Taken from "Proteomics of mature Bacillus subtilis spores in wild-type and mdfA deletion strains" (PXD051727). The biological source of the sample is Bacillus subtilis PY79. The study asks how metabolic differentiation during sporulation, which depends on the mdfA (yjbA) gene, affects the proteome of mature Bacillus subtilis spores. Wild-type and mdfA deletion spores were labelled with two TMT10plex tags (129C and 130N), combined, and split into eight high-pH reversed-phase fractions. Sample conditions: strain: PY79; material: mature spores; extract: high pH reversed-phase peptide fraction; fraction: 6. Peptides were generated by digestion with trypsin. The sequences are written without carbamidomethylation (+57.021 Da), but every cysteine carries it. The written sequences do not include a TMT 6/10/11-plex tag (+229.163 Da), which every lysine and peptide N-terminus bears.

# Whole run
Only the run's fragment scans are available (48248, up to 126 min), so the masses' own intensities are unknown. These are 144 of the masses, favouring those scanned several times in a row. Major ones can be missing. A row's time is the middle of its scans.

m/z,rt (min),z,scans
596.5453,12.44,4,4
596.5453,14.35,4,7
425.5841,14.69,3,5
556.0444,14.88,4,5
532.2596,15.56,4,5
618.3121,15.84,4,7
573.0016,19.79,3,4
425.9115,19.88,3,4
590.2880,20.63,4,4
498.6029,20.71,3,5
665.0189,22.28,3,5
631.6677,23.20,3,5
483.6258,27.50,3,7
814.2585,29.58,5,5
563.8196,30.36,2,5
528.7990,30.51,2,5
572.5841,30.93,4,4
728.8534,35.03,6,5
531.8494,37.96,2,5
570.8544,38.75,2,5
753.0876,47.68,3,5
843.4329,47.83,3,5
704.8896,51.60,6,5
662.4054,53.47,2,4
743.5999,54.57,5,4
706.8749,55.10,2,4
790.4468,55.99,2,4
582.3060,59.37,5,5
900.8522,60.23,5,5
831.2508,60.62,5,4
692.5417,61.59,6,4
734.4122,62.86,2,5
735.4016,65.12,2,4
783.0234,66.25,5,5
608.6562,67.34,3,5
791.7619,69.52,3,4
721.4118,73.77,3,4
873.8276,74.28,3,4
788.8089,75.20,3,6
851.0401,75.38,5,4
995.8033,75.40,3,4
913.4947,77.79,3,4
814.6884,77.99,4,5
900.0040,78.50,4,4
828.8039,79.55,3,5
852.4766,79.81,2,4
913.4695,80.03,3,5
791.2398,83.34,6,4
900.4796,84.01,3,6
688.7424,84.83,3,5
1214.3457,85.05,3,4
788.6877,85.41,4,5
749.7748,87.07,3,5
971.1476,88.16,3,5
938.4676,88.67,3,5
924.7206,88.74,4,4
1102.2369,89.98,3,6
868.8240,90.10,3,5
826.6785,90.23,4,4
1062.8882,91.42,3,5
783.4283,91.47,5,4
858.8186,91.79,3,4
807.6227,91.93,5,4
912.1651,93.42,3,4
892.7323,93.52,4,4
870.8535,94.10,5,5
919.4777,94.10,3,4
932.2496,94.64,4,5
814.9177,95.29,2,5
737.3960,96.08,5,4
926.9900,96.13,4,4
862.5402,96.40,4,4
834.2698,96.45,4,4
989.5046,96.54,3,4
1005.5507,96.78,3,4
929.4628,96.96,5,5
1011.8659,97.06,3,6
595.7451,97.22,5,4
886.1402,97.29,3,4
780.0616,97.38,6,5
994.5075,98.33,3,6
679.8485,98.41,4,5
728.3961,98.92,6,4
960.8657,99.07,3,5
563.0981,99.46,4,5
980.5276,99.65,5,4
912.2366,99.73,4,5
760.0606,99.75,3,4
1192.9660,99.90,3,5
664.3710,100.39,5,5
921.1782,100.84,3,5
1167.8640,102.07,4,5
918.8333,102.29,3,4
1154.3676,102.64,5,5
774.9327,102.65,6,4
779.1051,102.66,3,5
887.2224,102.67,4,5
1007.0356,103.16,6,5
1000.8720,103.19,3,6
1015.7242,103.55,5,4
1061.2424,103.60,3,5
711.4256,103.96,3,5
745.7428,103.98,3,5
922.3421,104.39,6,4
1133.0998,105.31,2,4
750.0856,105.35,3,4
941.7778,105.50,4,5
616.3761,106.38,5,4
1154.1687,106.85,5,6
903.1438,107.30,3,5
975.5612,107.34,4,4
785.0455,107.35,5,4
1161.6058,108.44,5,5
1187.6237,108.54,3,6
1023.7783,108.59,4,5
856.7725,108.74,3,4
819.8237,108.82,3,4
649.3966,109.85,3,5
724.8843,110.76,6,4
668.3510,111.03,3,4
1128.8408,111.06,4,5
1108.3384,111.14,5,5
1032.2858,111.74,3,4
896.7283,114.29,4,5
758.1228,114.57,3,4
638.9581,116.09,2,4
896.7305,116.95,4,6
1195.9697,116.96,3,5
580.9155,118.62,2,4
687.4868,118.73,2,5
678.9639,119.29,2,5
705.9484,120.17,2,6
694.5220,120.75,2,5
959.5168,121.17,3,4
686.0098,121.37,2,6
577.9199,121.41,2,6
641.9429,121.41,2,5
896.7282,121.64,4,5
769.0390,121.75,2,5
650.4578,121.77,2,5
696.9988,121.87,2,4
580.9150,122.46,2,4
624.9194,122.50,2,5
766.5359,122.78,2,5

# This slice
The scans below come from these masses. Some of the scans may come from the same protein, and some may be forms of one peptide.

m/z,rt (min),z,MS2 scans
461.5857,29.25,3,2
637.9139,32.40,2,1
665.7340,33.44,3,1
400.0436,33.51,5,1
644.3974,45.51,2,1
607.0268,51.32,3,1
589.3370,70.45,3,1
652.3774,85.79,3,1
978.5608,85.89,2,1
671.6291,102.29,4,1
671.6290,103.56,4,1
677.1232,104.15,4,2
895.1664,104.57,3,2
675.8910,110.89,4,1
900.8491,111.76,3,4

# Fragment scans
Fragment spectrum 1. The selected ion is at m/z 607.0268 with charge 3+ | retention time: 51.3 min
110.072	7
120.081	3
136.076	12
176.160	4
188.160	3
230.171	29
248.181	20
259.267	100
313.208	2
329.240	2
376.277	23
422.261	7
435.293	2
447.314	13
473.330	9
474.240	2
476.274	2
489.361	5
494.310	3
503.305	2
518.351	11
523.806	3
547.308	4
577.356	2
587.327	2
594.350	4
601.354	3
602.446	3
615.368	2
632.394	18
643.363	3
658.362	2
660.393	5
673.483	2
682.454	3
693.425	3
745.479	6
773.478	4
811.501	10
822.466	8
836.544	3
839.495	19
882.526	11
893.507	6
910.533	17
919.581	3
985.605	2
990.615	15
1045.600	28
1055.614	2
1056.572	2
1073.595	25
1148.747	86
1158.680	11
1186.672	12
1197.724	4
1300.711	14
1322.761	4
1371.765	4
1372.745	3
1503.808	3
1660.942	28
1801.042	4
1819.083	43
Assignment: ARPGVEAYLNAAK isolated at M+1
Confidence: secure
Other candidates: none
Peaks accounted for: 136.076 imm Y, 230.171 whole tag, 376.277 y1, 447.314 y2, 518.351 y3, 615.368 y4-NH3, 632.394 y4, 693.425 b5-NH3, 745.479 y5, 811.501 a6, 822.466 b6-NH3, 839.495 b6, 893.507 b7-NH3, 910.533 b7, 1045.600 a8, 1056.572 b8-NH3, 1073.595 b8, 1158.680 a9, 1186.672 b9, 1371.765 b11

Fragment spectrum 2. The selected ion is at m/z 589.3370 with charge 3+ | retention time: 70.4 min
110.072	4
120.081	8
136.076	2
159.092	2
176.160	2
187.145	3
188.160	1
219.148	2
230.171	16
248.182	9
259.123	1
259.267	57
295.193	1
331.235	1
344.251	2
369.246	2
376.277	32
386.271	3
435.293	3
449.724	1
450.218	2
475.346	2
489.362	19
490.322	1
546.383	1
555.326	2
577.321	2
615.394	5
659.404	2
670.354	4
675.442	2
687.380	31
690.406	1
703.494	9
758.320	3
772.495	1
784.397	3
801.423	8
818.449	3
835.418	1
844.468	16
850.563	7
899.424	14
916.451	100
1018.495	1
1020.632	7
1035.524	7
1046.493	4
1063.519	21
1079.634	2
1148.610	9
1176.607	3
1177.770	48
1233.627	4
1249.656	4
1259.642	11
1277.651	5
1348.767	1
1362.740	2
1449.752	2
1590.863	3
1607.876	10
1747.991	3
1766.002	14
Assignment: RWDNDFLTIK
Confidence: secure
Other candidates: none
Peaks accounted for: 120.081 imm F, 159.092 imm W, 230.171 whole tag, 376.277 y1, 386.271 b1, 449.724 b5-H2O(2+), 450.218 b5-NH3(2+), 489.362 y2, 555.326 b2-NH3, 670.354 b3-NH3, 687.380 b3, 703.494 y4, 784.397 b4-NH3, 801.423 b4, 850.563 y5, 899.424 b5-NH3, 916.451 b5, 1035.524 a6, 1046.493 b6-NH3, 1063.519 b6, 1079.634 y7, 1148.610 a7, 1176.607 b7, 1249.656 a8, 1259.642 b8-H2O, 1277.651 b8, 1362.740 y9-H2O, 1766.002 precursor

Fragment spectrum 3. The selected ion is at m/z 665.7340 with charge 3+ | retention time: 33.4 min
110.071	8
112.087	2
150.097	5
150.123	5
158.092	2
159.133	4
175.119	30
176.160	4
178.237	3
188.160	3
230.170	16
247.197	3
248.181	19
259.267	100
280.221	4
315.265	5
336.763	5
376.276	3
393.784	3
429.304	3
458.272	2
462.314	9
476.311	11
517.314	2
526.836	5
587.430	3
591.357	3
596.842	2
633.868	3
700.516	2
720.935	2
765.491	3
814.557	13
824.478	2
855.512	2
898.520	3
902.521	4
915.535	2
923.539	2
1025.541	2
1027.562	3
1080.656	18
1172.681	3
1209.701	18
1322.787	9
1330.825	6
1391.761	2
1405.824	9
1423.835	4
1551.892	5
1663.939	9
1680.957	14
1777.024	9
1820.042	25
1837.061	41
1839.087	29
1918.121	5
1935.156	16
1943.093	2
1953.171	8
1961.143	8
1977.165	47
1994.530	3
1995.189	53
Assignment: KLNHEELTQLRR
Confidence: secure
Other candidates: none
Peaks accounted for: 110.071 imm H, 112.087 imm R-NH3, 158.092 y1-NH3, 175.119 y1, 230.170 whole tag, 458.272 y7(2+), 476.311 b4(2+), 587.430 b1, 596.842 b6-NH3(2+), 700.516 b2, 814.557 b3, 824.478 b10-NH3(2+), 898.520 y7-NH3, 902.521 b11-NH3(2+), 915.535 y7, 1027.562 y8-NH3, 1080.656 b5, 1209.701 b6, 1322.787 b7, 1405.824 b8-H2O, 1423.835 b8, 1551.892 b9, 1995.189 precursor

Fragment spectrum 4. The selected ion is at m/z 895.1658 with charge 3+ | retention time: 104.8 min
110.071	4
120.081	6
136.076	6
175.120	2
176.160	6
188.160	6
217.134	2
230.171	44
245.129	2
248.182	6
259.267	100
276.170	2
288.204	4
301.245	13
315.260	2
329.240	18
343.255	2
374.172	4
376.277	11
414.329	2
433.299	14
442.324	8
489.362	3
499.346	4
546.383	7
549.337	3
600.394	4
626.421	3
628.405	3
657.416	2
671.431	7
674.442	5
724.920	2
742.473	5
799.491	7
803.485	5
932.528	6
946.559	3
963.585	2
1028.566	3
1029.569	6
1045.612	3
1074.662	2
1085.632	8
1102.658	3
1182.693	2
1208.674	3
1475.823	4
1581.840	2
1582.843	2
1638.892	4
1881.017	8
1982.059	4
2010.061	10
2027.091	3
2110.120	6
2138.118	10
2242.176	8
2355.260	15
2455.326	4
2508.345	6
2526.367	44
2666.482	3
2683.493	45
Assignment: VIGTAAGFRPFEYLEEQIGK
Confidence: secure
Other candidates: none
Peaks accounted for: 120.081 imm F, 136.076 imm Y, 230.171 whole tag, 301.245 a1, 329.240 b1, 374.172 PFE internal, 376.277 y1, 414.329 a2, 433.299 y2, 442.324 b2, 499.346 b3, 546.383 y3, 600.394 b4, 657.416 y4-NH3, 671.431 b5, 674.442 y4, 742.473 b6, 799.491 b7, 803.485 y5, 932.528 y6, 946.559 b8, 1045.612 y7, 1074.662 a9, 1085.632 b9-NH3, 1102.658 b9, 1182.693 b10-NH3, 1208.674 y8, 1475.823 b12, 1581.840 y11, 1582.843 y11 13C, 1638.892 b13, 1881.017 b15, 1982.059 a16, 2010.061 b16, 2110.120 a17, 2138.118 b17, 2242.176 y18, 2355.260 y19, 2683.493 precursor

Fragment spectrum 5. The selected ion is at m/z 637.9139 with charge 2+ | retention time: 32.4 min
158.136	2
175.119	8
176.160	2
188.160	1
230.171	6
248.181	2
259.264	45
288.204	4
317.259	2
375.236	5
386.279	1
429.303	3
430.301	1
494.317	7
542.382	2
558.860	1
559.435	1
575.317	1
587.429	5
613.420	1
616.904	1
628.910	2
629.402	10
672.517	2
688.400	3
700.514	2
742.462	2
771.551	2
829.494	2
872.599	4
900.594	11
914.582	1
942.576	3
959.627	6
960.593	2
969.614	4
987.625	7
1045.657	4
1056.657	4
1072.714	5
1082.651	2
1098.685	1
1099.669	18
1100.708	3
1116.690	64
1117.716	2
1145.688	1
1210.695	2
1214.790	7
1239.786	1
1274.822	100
Assignment: KIAESIR
Confidence: secure
Other candidates: none
Peaks accounted for: 175.119 y1, 230.171 whole tag, 288.204 y2, 375.236 y3, 494.317 b5(2+), 559.435 a1, 575.317 y5, 587.429 b1, 628.910 precursor-H2O(2+), 629.402 precursor-NH3(2+), 672.517 a2, 688.400 y6, 700.514 b2, 771.551 b3, 872.599 a4, 900.594 b4, 959.627 a5, 969.614 b5-H2O, 987.625 b5, 1072.714 a6, 1100.708 b6, 1274.822 precursor

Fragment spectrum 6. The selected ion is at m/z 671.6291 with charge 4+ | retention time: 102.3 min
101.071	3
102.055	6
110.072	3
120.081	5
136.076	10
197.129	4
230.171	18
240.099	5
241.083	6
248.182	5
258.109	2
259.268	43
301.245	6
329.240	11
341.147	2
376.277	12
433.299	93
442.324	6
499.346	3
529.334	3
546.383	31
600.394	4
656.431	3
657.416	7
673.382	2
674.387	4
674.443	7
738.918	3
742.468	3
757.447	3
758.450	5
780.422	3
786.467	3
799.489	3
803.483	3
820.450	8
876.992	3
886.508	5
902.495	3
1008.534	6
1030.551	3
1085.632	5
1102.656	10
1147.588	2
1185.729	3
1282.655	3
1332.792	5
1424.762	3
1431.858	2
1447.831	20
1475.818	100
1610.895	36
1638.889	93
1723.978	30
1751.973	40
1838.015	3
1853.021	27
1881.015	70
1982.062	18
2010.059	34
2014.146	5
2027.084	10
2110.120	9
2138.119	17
The same neutral mass as scan 4, at another charge, but 3 min earlier. The peaks in common include that scan's b15, b16, b17, y1, y2, y3, y4 and y5.
Assignment: VIGTAAGFRPFEYLEEQIGK
Confidence: secure
Other candidates: none
Peaks accounted for: 101.071 imm Q, 102.055 imm E, 120.081 imm F, 136.076 imm Y, 230.171 whole tag, 240.099 EQ-H2O internal, 258.109 EQ internal, 301.245 a1, 329.240 b1, 376.277 y1, 433.299 y2, 442.324 b2, 499.346 b3, 546.383 y3, 600.394 b4, 656.431 y4-H2O, 657.416 y4-NH3, 674.443 y4, 742.468 b6, 799.489 b7, 803.483 y5, 1085.632 b9-NH3, 1102.656 b9, 1447.831 a12, 1475.818 b12, 1610.895 a13, 1638.889 b13, 1723.978 a14, 1751.973 b14, 1853.021 a15, 1881.015 b15, 1982.062 a16, 2010.059 b16, 2110.120 a17, 2138.119 b17

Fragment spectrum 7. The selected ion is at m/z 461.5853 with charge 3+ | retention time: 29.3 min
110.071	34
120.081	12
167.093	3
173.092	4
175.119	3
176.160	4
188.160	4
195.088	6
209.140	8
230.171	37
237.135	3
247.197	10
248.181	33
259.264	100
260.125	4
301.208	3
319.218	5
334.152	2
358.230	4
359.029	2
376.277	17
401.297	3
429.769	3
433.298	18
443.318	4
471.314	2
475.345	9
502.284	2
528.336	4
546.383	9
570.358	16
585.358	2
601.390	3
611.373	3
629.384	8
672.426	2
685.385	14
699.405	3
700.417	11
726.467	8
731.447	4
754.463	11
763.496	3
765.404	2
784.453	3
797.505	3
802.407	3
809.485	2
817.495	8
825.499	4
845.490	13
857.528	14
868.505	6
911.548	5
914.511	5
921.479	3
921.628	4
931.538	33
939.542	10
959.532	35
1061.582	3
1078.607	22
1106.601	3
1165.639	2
Assignment: unknown

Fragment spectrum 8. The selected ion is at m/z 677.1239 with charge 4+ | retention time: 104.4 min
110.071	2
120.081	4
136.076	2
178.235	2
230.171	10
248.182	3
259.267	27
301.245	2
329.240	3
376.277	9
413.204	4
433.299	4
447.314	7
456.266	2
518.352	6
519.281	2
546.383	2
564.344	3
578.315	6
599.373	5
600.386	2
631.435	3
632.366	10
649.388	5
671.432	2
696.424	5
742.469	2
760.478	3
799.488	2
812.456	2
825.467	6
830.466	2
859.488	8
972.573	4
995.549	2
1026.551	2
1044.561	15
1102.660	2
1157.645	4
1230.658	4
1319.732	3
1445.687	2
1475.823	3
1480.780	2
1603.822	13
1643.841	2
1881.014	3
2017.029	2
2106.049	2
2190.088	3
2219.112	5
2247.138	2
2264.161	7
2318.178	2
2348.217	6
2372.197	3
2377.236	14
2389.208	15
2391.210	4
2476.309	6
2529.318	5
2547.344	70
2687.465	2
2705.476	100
Relative to scan 6, the neutral mass is about 21.98 Da heavier. The peaks in common include that scan's b6, b7, b9, b12, b15, y1, y2 and y3. Moved by the same mass: that scan's y5 to 825.467.
Assignment: VIGTAAGFRPFEYLEEQIGK, carrying a sodium ion in place of a proton (+21.982 Da) at an undetermined site
Confidence: probable
Other candidates: none
Peaks accounted for: 120.081 imm F, 136.076 imm Y, 230.171 whole tag, 301.245 a1, 329.240 b1, 376.277 y1, 433.299 y2, 546.383 y3, 671.432 b5, 742.469 b6, 799.488 b7, 825.467 y5, 1102.660 b9, 1230.658 y8, 1475.823 b12, 1603.822 y11, 1881.014 b15, 2017.029 y15-H2O, 2247.138 y18-NH3, 2264.161 y18, 2377.236 y19, 2705.476 precursor

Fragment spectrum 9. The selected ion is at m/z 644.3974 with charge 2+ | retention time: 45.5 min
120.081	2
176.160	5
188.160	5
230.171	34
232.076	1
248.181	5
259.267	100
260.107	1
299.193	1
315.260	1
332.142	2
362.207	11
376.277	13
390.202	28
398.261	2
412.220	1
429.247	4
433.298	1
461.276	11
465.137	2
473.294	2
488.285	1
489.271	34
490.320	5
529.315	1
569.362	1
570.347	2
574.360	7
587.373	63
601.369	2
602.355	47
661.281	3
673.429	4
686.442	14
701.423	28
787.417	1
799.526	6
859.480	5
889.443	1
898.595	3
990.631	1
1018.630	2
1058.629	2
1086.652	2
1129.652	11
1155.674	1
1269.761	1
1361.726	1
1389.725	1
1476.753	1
Assignment: CVIVPNK
Confidence: secure
Other candidates: none
Peaks accounted for: 230.171 whole tag, 362.207 a1, 376.277 y1, 390.202 b1, 461.276 a2, 473.294 y2-NH3, 489.271 b2, 490.320 y2, 569.362 y3-H2O, 570.347 y3-NH3, 574.360 a3, 587.373 y3, 602.355 b3, 673.429 a4, 686.442 y4, 701.423 b4, 799.526 y5, 898.595 y6

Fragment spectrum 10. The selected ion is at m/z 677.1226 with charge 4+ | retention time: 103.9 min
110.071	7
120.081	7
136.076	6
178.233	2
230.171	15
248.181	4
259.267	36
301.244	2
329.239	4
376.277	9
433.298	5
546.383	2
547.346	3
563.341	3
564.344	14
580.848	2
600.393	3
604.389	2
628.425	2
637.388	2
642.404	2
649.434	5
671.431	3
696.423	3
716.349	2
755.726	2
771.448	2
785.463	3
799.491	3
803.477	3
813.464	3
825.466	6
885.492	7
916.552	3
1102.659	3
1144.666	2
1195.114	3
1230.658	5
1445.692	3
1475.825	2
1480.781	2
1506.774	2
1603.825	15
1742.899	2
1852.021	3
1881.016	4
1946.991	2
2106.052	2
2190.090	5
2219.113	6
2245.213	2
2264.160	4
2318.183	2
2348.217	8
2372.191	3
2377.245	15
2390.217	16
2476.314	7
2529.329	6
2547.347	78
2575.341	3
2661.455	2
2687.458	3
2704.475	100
Same precursor as scan 8. The peaks in common include scan 8's y1, y2, y3, y5, y8, y11, y18 and y19.
Assignment: VIGTAAGFRPFEYLEEQIGK and a sodium ion in place of a proton (+21.982 Da), position not fixed by the fragments
Confidence: probable
Other candidates: none
Peaks accounted for: 120.081 imm F, 136.076 imm Y, 230.171 whole tag, 301.244 a1, 329.239 b1, 376.277 y1, 433.298 y2, 546.383 y3, 600.393 b4, 671.431 b5, 799.491 b7, 825.466 y5, 1102.659 b9, 1230.658 y8, 1475.825 b12, 1506.774 y10, 1603.825 y11, 1742.899 y12-NH3, 1881.016 b15, 1946.991 y14-NH3, 2264.160 y18, 2377.245 y19

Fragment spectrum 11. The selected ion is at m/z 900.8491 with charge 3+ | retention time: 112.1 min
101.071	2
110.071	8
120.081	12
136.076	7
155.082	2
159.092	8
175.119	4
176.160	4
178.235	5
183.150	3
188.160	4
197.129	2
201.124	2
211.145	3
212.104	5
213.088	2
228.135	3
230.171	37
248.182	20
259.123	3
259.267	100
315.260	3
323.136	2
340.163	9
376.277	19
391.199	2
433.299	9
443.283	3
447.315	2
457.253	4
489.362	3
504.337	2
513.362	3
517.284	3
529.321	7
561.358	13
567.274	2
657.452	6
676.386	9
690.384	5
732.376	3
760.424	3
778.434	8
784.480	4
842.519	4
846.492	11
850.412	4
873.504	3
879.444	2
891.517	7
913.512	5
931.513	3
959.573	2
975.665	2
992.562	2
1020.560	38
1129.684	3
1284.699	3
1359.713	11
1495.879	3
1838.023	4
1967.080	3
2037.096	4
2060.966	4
Assignment: NVSFTLEPNQIVGLIGLN(+0.98)GAGK
Confidence: secure
Other candidates: none
Peaks accounted for: 101.071 imm Q, 120.081 imm F, 230.171 whole tag, 340.163 PNQ internal, 376.277 y1, 433.299 y2, 443.283 b2, 504.337 y3, 561.358 y4, 676.386 y5, 760.424 b5-H2O, 778.434 b5, 846.492 y7, 873.504 b6-H2O, 891.517 b6, 959.573 y8, 992.562 a7, 1020.560 b7, 1129.684 y10, 1359.713 b10, 1838.023 b15-NH3

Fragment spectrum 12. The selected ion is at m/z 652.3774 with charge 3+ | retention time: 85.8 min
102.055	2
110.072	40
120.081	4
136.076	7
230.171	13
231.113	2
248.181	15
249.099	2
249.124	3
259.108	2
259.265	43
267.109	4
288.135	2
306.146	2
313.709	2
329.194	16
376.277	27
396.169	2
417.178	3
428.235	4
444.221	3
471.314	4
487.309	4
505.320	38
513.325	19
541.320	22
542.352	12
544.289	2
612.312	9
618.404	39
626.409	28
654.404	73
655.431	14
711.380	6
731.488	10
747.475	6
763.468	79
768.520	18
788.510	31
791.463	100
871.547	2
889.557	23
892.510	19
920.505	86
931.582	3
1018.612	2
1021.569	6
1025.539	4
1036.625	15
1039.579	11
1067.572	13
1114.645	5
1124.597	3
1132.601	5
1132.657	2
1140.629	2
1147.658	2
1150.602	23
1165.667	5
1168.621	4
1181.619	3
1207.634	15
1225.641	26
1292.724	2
Assignment: LQAILYGGSIVPANGPR
Confidence: probable
Other candidates: none
Peaks accounted for: 136.076 imm Y, 230.171 whole tag, 249.124 y5-NH3(2+), 329.194 y3, 471.314 b2, 542.352 b3, 655.431 b4, 768.520 b5, 931.582 b6, 1114.645 b9-H2O, 1132.657 b9

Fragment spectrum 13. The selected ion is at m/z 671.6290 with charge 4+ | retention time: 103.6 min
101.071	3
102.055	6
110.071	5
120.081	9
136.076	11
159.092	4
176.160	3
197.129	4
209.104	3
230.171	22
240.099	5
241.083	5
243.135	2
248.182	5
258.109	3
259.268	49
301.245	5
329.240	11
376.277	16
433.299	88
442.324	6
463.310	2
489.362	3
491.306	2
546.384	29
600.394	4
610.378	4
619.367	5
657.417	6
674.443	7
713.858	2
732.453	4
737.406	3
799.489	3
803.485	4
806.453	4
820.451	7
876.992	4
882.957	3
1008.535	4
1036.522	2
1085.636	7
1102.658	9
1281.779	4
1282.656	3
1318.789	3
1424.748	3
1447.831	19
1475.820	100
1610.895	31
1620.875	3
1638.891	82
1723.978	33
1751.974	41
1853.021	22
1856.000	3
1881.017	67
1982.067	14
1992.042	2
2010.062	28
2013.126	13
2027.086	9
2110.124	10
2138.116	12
The same precursor as scan 6. The peaks in common include that scan's b15, b16, b17, y1, y2, y3, y4 and y5.
Assignment: VIGTAAGFRPFEYLEEQIGK
Confidence: secure
Other candidates: none
Peaks accounted for: 101.071 imm Q, 102.055 imm E, 120.081 imm F, 136.076 imm Y, 230.171 whole tag, 240.099 EQ-H2O internal, 243.135 LE internal, 258.109 EQ internal, 301.245 a1, 329.240 b1, 376.277 y1, 433.299 y2, 442.324 b2, 546.384 y3, 600.394 b4, 657.417 y4-NH3, 674.443 y4, 799.489 b7, 803.485 y5, 1085.636 b9-NH3, 1102.658 b9, 1447.831 a12, 1475.820 b12, 1610.895 a13, 1620.875 b13-H2O, 1638.891 b13, 1723.978 a14, 1751.974 b14, 1853.021 a15, 1881.017 b15, 1982.067 a16, 1992.042 b16-H2O, 2010.062 b16, 2110.124 a17, 2138.116 b17

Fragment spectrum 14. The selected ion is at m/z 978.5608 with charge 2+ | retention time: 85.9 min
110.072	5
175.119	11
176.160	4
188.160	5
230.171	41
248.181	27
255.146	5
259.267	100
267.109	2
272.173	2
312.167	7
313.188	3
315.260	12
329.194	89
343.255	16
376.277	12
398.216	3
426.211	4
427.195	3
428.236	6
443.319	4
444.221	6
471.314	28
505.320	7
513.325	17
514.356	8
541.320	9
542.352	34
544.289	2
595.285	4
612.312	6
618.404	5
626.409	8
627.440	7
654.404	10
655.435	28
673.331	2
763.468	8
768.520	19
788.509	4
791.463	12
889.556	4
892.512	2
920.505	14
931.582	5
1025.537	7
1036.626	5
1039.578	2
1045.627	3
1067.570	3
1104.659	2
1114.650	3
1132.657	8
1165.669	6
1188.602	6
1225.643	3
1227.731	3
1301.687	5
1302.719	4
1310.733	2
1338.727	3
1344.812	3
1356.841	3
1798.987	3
Relative to scan 12, this peptide measures about 1.00 Da heavier. Shared peaks include that scan's b2, b3, b4, b5, b6, b9 and y3.
Assignment: LQAILYGGSIVPAN(+0.98)GPR
Confidence: secure
Other candidates: none
Peaks accounted for: 175.119 y1, 230.171 whole tag, 255.146 y2-NH3, 272.173 y2, 312.167 y3-NH3, 313.188 QAI internal, 315.260 a1, 329.194 y3, 343.255 b1, 426.211 y4-H2O, 427.195 y4-NH3, 443.319 a2, 444.221 y4, 471.314 b2, 514.356 a3, 542.352 b3, 595.285 y6-NH3, 612.312 y6, 627.440 a4, 655.435 b4, 768.520 b5, 931.582 b6, 1025.537 y11, 1045.627 b8, 1104.659 a9, 1114.650 b9-H2O, 1132.657 b9, 1188.602 y12, 1227.731 b10-H2O, 1301.687 y13, 1344.812 b11

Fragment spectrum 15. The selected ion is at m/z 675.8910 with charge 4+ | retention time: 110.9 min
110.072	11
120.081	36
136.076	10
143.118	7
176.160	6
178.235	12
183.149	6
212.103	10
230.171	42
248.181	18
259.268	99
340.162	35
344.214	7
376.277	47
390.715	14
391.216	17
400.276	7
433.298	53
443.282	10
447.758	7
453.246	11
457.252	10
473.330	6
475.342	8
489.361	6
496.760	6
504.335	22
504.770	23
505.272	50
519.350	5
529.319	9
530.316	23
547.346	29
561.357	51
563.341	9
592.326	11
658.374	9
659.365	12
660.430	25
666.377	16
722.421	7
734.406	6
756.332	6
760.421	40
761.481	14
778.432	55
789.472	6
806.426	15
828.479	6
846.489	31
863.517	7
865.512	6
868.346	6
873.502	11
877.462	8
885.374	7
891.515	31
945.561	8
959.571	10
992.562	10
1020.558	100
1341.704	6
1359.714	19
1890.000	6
Same neutral mass as scan 11, in a different charge state. Recurring here: scan 11's b7, b10, y1, y2, y3, y4, y7 and y8.
Assignment: NVSFTLEPNQIVGLIGLN(+0.98)GAGK
Confidence: probable
Other candidates: none
Peaks accounted for: 120.081 imm F, 212.103 PN internal, 230.171 whole tag, 340.162 PNQ internal, 344.214 b1, 376.277 y1, 433.298 y2, 443.282 b2, 453.246 PNQI internal, 504.335 y3, 530.316 b3, 561.357 y4, 760.421 b5-H2O, 778.432 b5, 789.472 y6, 846.489 y7, 863.517 a6, 873.502 b6-H2O, 891.515 b6, 959.571 y8, 992.562 a7, 1020.558 b7, 1341.704 b10-H2O, 1359.714 b10

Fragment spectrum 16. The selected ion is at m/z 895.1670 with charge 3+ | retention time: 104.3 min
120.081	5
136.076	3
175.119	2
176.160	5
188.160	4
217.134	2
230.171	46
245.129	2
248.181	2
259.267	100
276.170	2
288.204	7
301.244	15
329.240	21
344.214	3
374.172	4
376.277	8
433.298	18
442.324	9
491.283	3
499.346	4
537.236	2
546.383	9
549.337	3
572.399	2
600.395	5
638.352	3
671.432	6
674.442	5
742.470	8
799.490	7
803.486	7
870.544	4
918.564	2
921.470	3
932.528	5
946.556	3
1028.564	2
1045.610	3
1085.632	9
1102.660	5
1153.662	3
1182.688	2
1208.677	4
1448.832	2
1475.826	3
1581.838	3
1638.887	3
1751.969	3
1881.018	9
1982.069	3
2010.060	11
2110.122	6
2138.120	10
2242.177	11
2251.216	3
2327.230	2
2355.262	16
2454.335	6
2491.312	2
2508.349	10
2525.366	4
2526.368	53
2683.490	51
Same precursor as scan 4. Recurring here: scan 4's y4, y5, y6, y7, y8, y11, y18 and y19.
Assignment: VIGTAAGFRPFEYLEEQIGK
Confidence: secure
Other candidates: none
Peaks accounted for: 120.081 imm F, 136.076 imm Y, 217.134 PF-CO internal, 230.171 whole tag, 245.129 PF internal, 301.244 a1, 329.240 b1, 374.172 PFE internal, 376.277 y1, 433.298 y2, 442.324 b2, 499.346 b3, 537.236 PFEY internal, 546.383 y3, 572.399 a4, 600.395 b4, 671.432 b5, 674.442 y4, 742.470 b6, 799.490 b7, 803.486 y5, 918.564 a8, 932.528 y6, 946.556 b8, 1045.610 y7, 1085.632 b9-NH3, 1102.660 b9, 1182.688 b10-NH3, 1208.677 y8, 1475.826 b12, 1581.838 y11, 1638.887 b13, 1751.969 b14, 1881.018 b15, 1982.069 a16, 2010.060 b16, 2110.122 a17, 2138.120 b17, 2242.177 y18, 2251.216 b18, 2355.262 y19, 2683.490 precursor

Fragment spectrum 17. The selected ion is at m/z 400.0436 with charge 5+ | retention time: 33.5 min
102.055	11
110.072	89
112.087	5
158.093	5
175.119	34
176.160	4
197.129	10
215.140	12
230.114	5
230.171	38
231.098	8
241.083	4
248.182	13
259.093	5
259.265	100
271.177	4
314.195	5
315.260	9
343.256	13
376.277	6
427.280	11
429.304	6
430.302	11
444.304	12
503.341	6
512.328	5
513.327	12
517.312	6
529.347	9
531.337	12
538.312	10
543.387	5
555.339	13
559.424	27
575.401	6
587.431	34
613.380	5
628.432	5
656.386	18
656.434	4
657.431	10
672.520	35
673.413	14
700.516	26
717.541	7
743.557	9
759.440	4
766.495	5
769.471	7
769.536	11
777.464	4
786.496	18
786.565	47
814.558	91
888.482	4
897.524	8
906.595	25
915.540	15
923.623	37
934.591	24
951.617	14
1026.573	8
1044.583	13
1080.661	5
Assignment: KLNHEELTQLRR isolated at M+1
Confidence: secure
Other candidates: none
Peaks accounted for: 102.055 imm E, 110.072 imm H, 112.087 imm R-NH3, 158.093 y1-NH3, 175.119 y1, 197.129 LT-H2O internal, 215.140 LT internal, 230.114 TQ internal, 230.171 whole tag, 231.098 EE-CO internal, 241.083 EE-H2O internal, 259.093 EE internal, 314.195 y2-NH3, 427.280 y3-NH3, 444.304 y3, 555.339 y4-NH3, 587.431 b1, 656.386 y5-NH3, 672.520 a2, 673.413 y5, 700.516 b2, 769.471 y6-NH3, 786.496 y6, 786.565 a3, 814.558 b3, 897.524 y7-H2O, 915.540 y7, 923.623 a4, 934.591 b4-NH3, 951.617 b4, 1026.573 y8-H2O, 1044.583 y8, 1080.661 b5

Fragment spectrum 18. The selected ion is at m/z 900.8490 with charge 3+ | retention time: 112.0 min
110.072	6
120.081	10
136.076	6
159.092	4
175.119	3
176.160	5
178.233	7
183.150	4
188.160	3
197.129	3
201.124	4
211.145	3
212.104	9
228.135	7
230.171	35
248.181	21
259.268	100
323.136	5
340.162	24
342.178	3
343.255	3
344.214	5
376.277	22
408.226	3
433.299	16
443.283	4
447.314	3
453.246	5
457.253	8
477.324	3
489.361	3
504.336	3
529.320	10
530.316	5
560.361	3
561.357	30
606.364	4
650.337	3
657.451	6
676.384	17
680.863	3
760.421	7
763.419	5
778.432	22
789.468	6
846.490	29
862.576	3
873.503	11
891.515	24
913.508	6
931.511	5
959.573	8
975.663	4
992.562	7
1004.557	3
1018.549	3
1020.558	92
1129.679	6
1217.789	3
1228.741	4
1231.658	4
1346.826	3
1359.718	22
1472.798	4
The same precursor as scan 11 and at about the same time. Recurring here: scan 11's y1, y2, y3, y4, y5, y7, y8 and y10.
Assignment: NVSFTLEPNQIVGLIGLN(+0.98)GAGK
Confidence: secure
Other candidates: none
Peaks accounted for: 120.081 imm F, 212.104 PN internal, 230.171 whole tag, 340.162 PNQ internal, 344.214 b1, 376.277 y1, 433.299 y2, 443.283 b2, 453.246 PNQI internal, 504.336 y3, 530.316 b3, 561.357 y4, 606.364 y11-NH3(2+), 676.384 y5, 760.421 b5-H2O, 778.432 b5, 789.468 y6, 846.490 y7, 873.503 b6-H2O, 891.515 b6, 959.573 y8, 992.562 a7, 1020.558 b7, 1129.679 y10, 1228.741 y11, 1231.658 b9, 1359.718 b10, 1472.798 b11

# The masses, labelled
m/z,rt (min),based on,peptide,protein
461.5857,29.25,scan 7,unknown,-
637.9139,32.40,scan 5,KIAESIR,iolW
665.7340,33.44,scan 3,KLNHEELTQLRR,yhcW
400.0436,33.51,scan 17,KLNHEELTQLRR isolated at M+1,yhcW
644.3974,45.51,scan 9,CVIVPNK,yhcW
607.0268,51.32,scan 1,ARPGVEAYLNAAK isolated at M+1,yhcW
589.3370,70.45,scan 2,RWDNDFLTIK,iolW
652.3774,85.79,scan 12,LQAILYGGSIVPANGPR,iolW
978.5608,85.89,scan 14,LQAILYGGSIVPAN(+0.98)GPR,iolW
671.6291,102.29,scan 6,VIGTAAGFRPFEYLEEQIGK,yhcW
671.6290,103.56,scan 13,VIGTAAGFRPFEYLEEQIGK,yhcW
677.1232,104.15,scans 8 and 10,"VIGTAAGFRPFEYLEEQIGK plus a sodium ion in place of a proton (+21.982 Da), site not determined",yhcW
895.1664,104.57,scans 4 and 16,VIGTAAGFRPFEYLEEQIGK,yhcW
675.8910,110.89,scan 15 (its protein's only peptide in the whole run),NVSFTLEPNQIVGLIGLN(+0.98)GAGK,ecsA (rests on one peptide)
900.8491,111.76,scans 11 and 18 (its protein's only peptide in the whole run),NVSFTLEPNQIVGLIGLN(+0.98)GAGK,ecsA (rests on one peptide)

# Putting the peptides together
- Scans 1, 3, 4, 6, 8, 9, 10, 13, 16 and 17: 4 peptides of Putative phosphatase YhcW (yhcW, P54607). These scans cover residues 43-74, 86-98 and 181-187 of its 220 residues.
- Scans 2, 5, 12 and 14: 3 peptides of scyllo-inositol 2-dehydrogenase (NADP(+)) IolW (iolW, O32223). These scans cover residues 134-143, 230-246 and 316-322 of its 358 residues.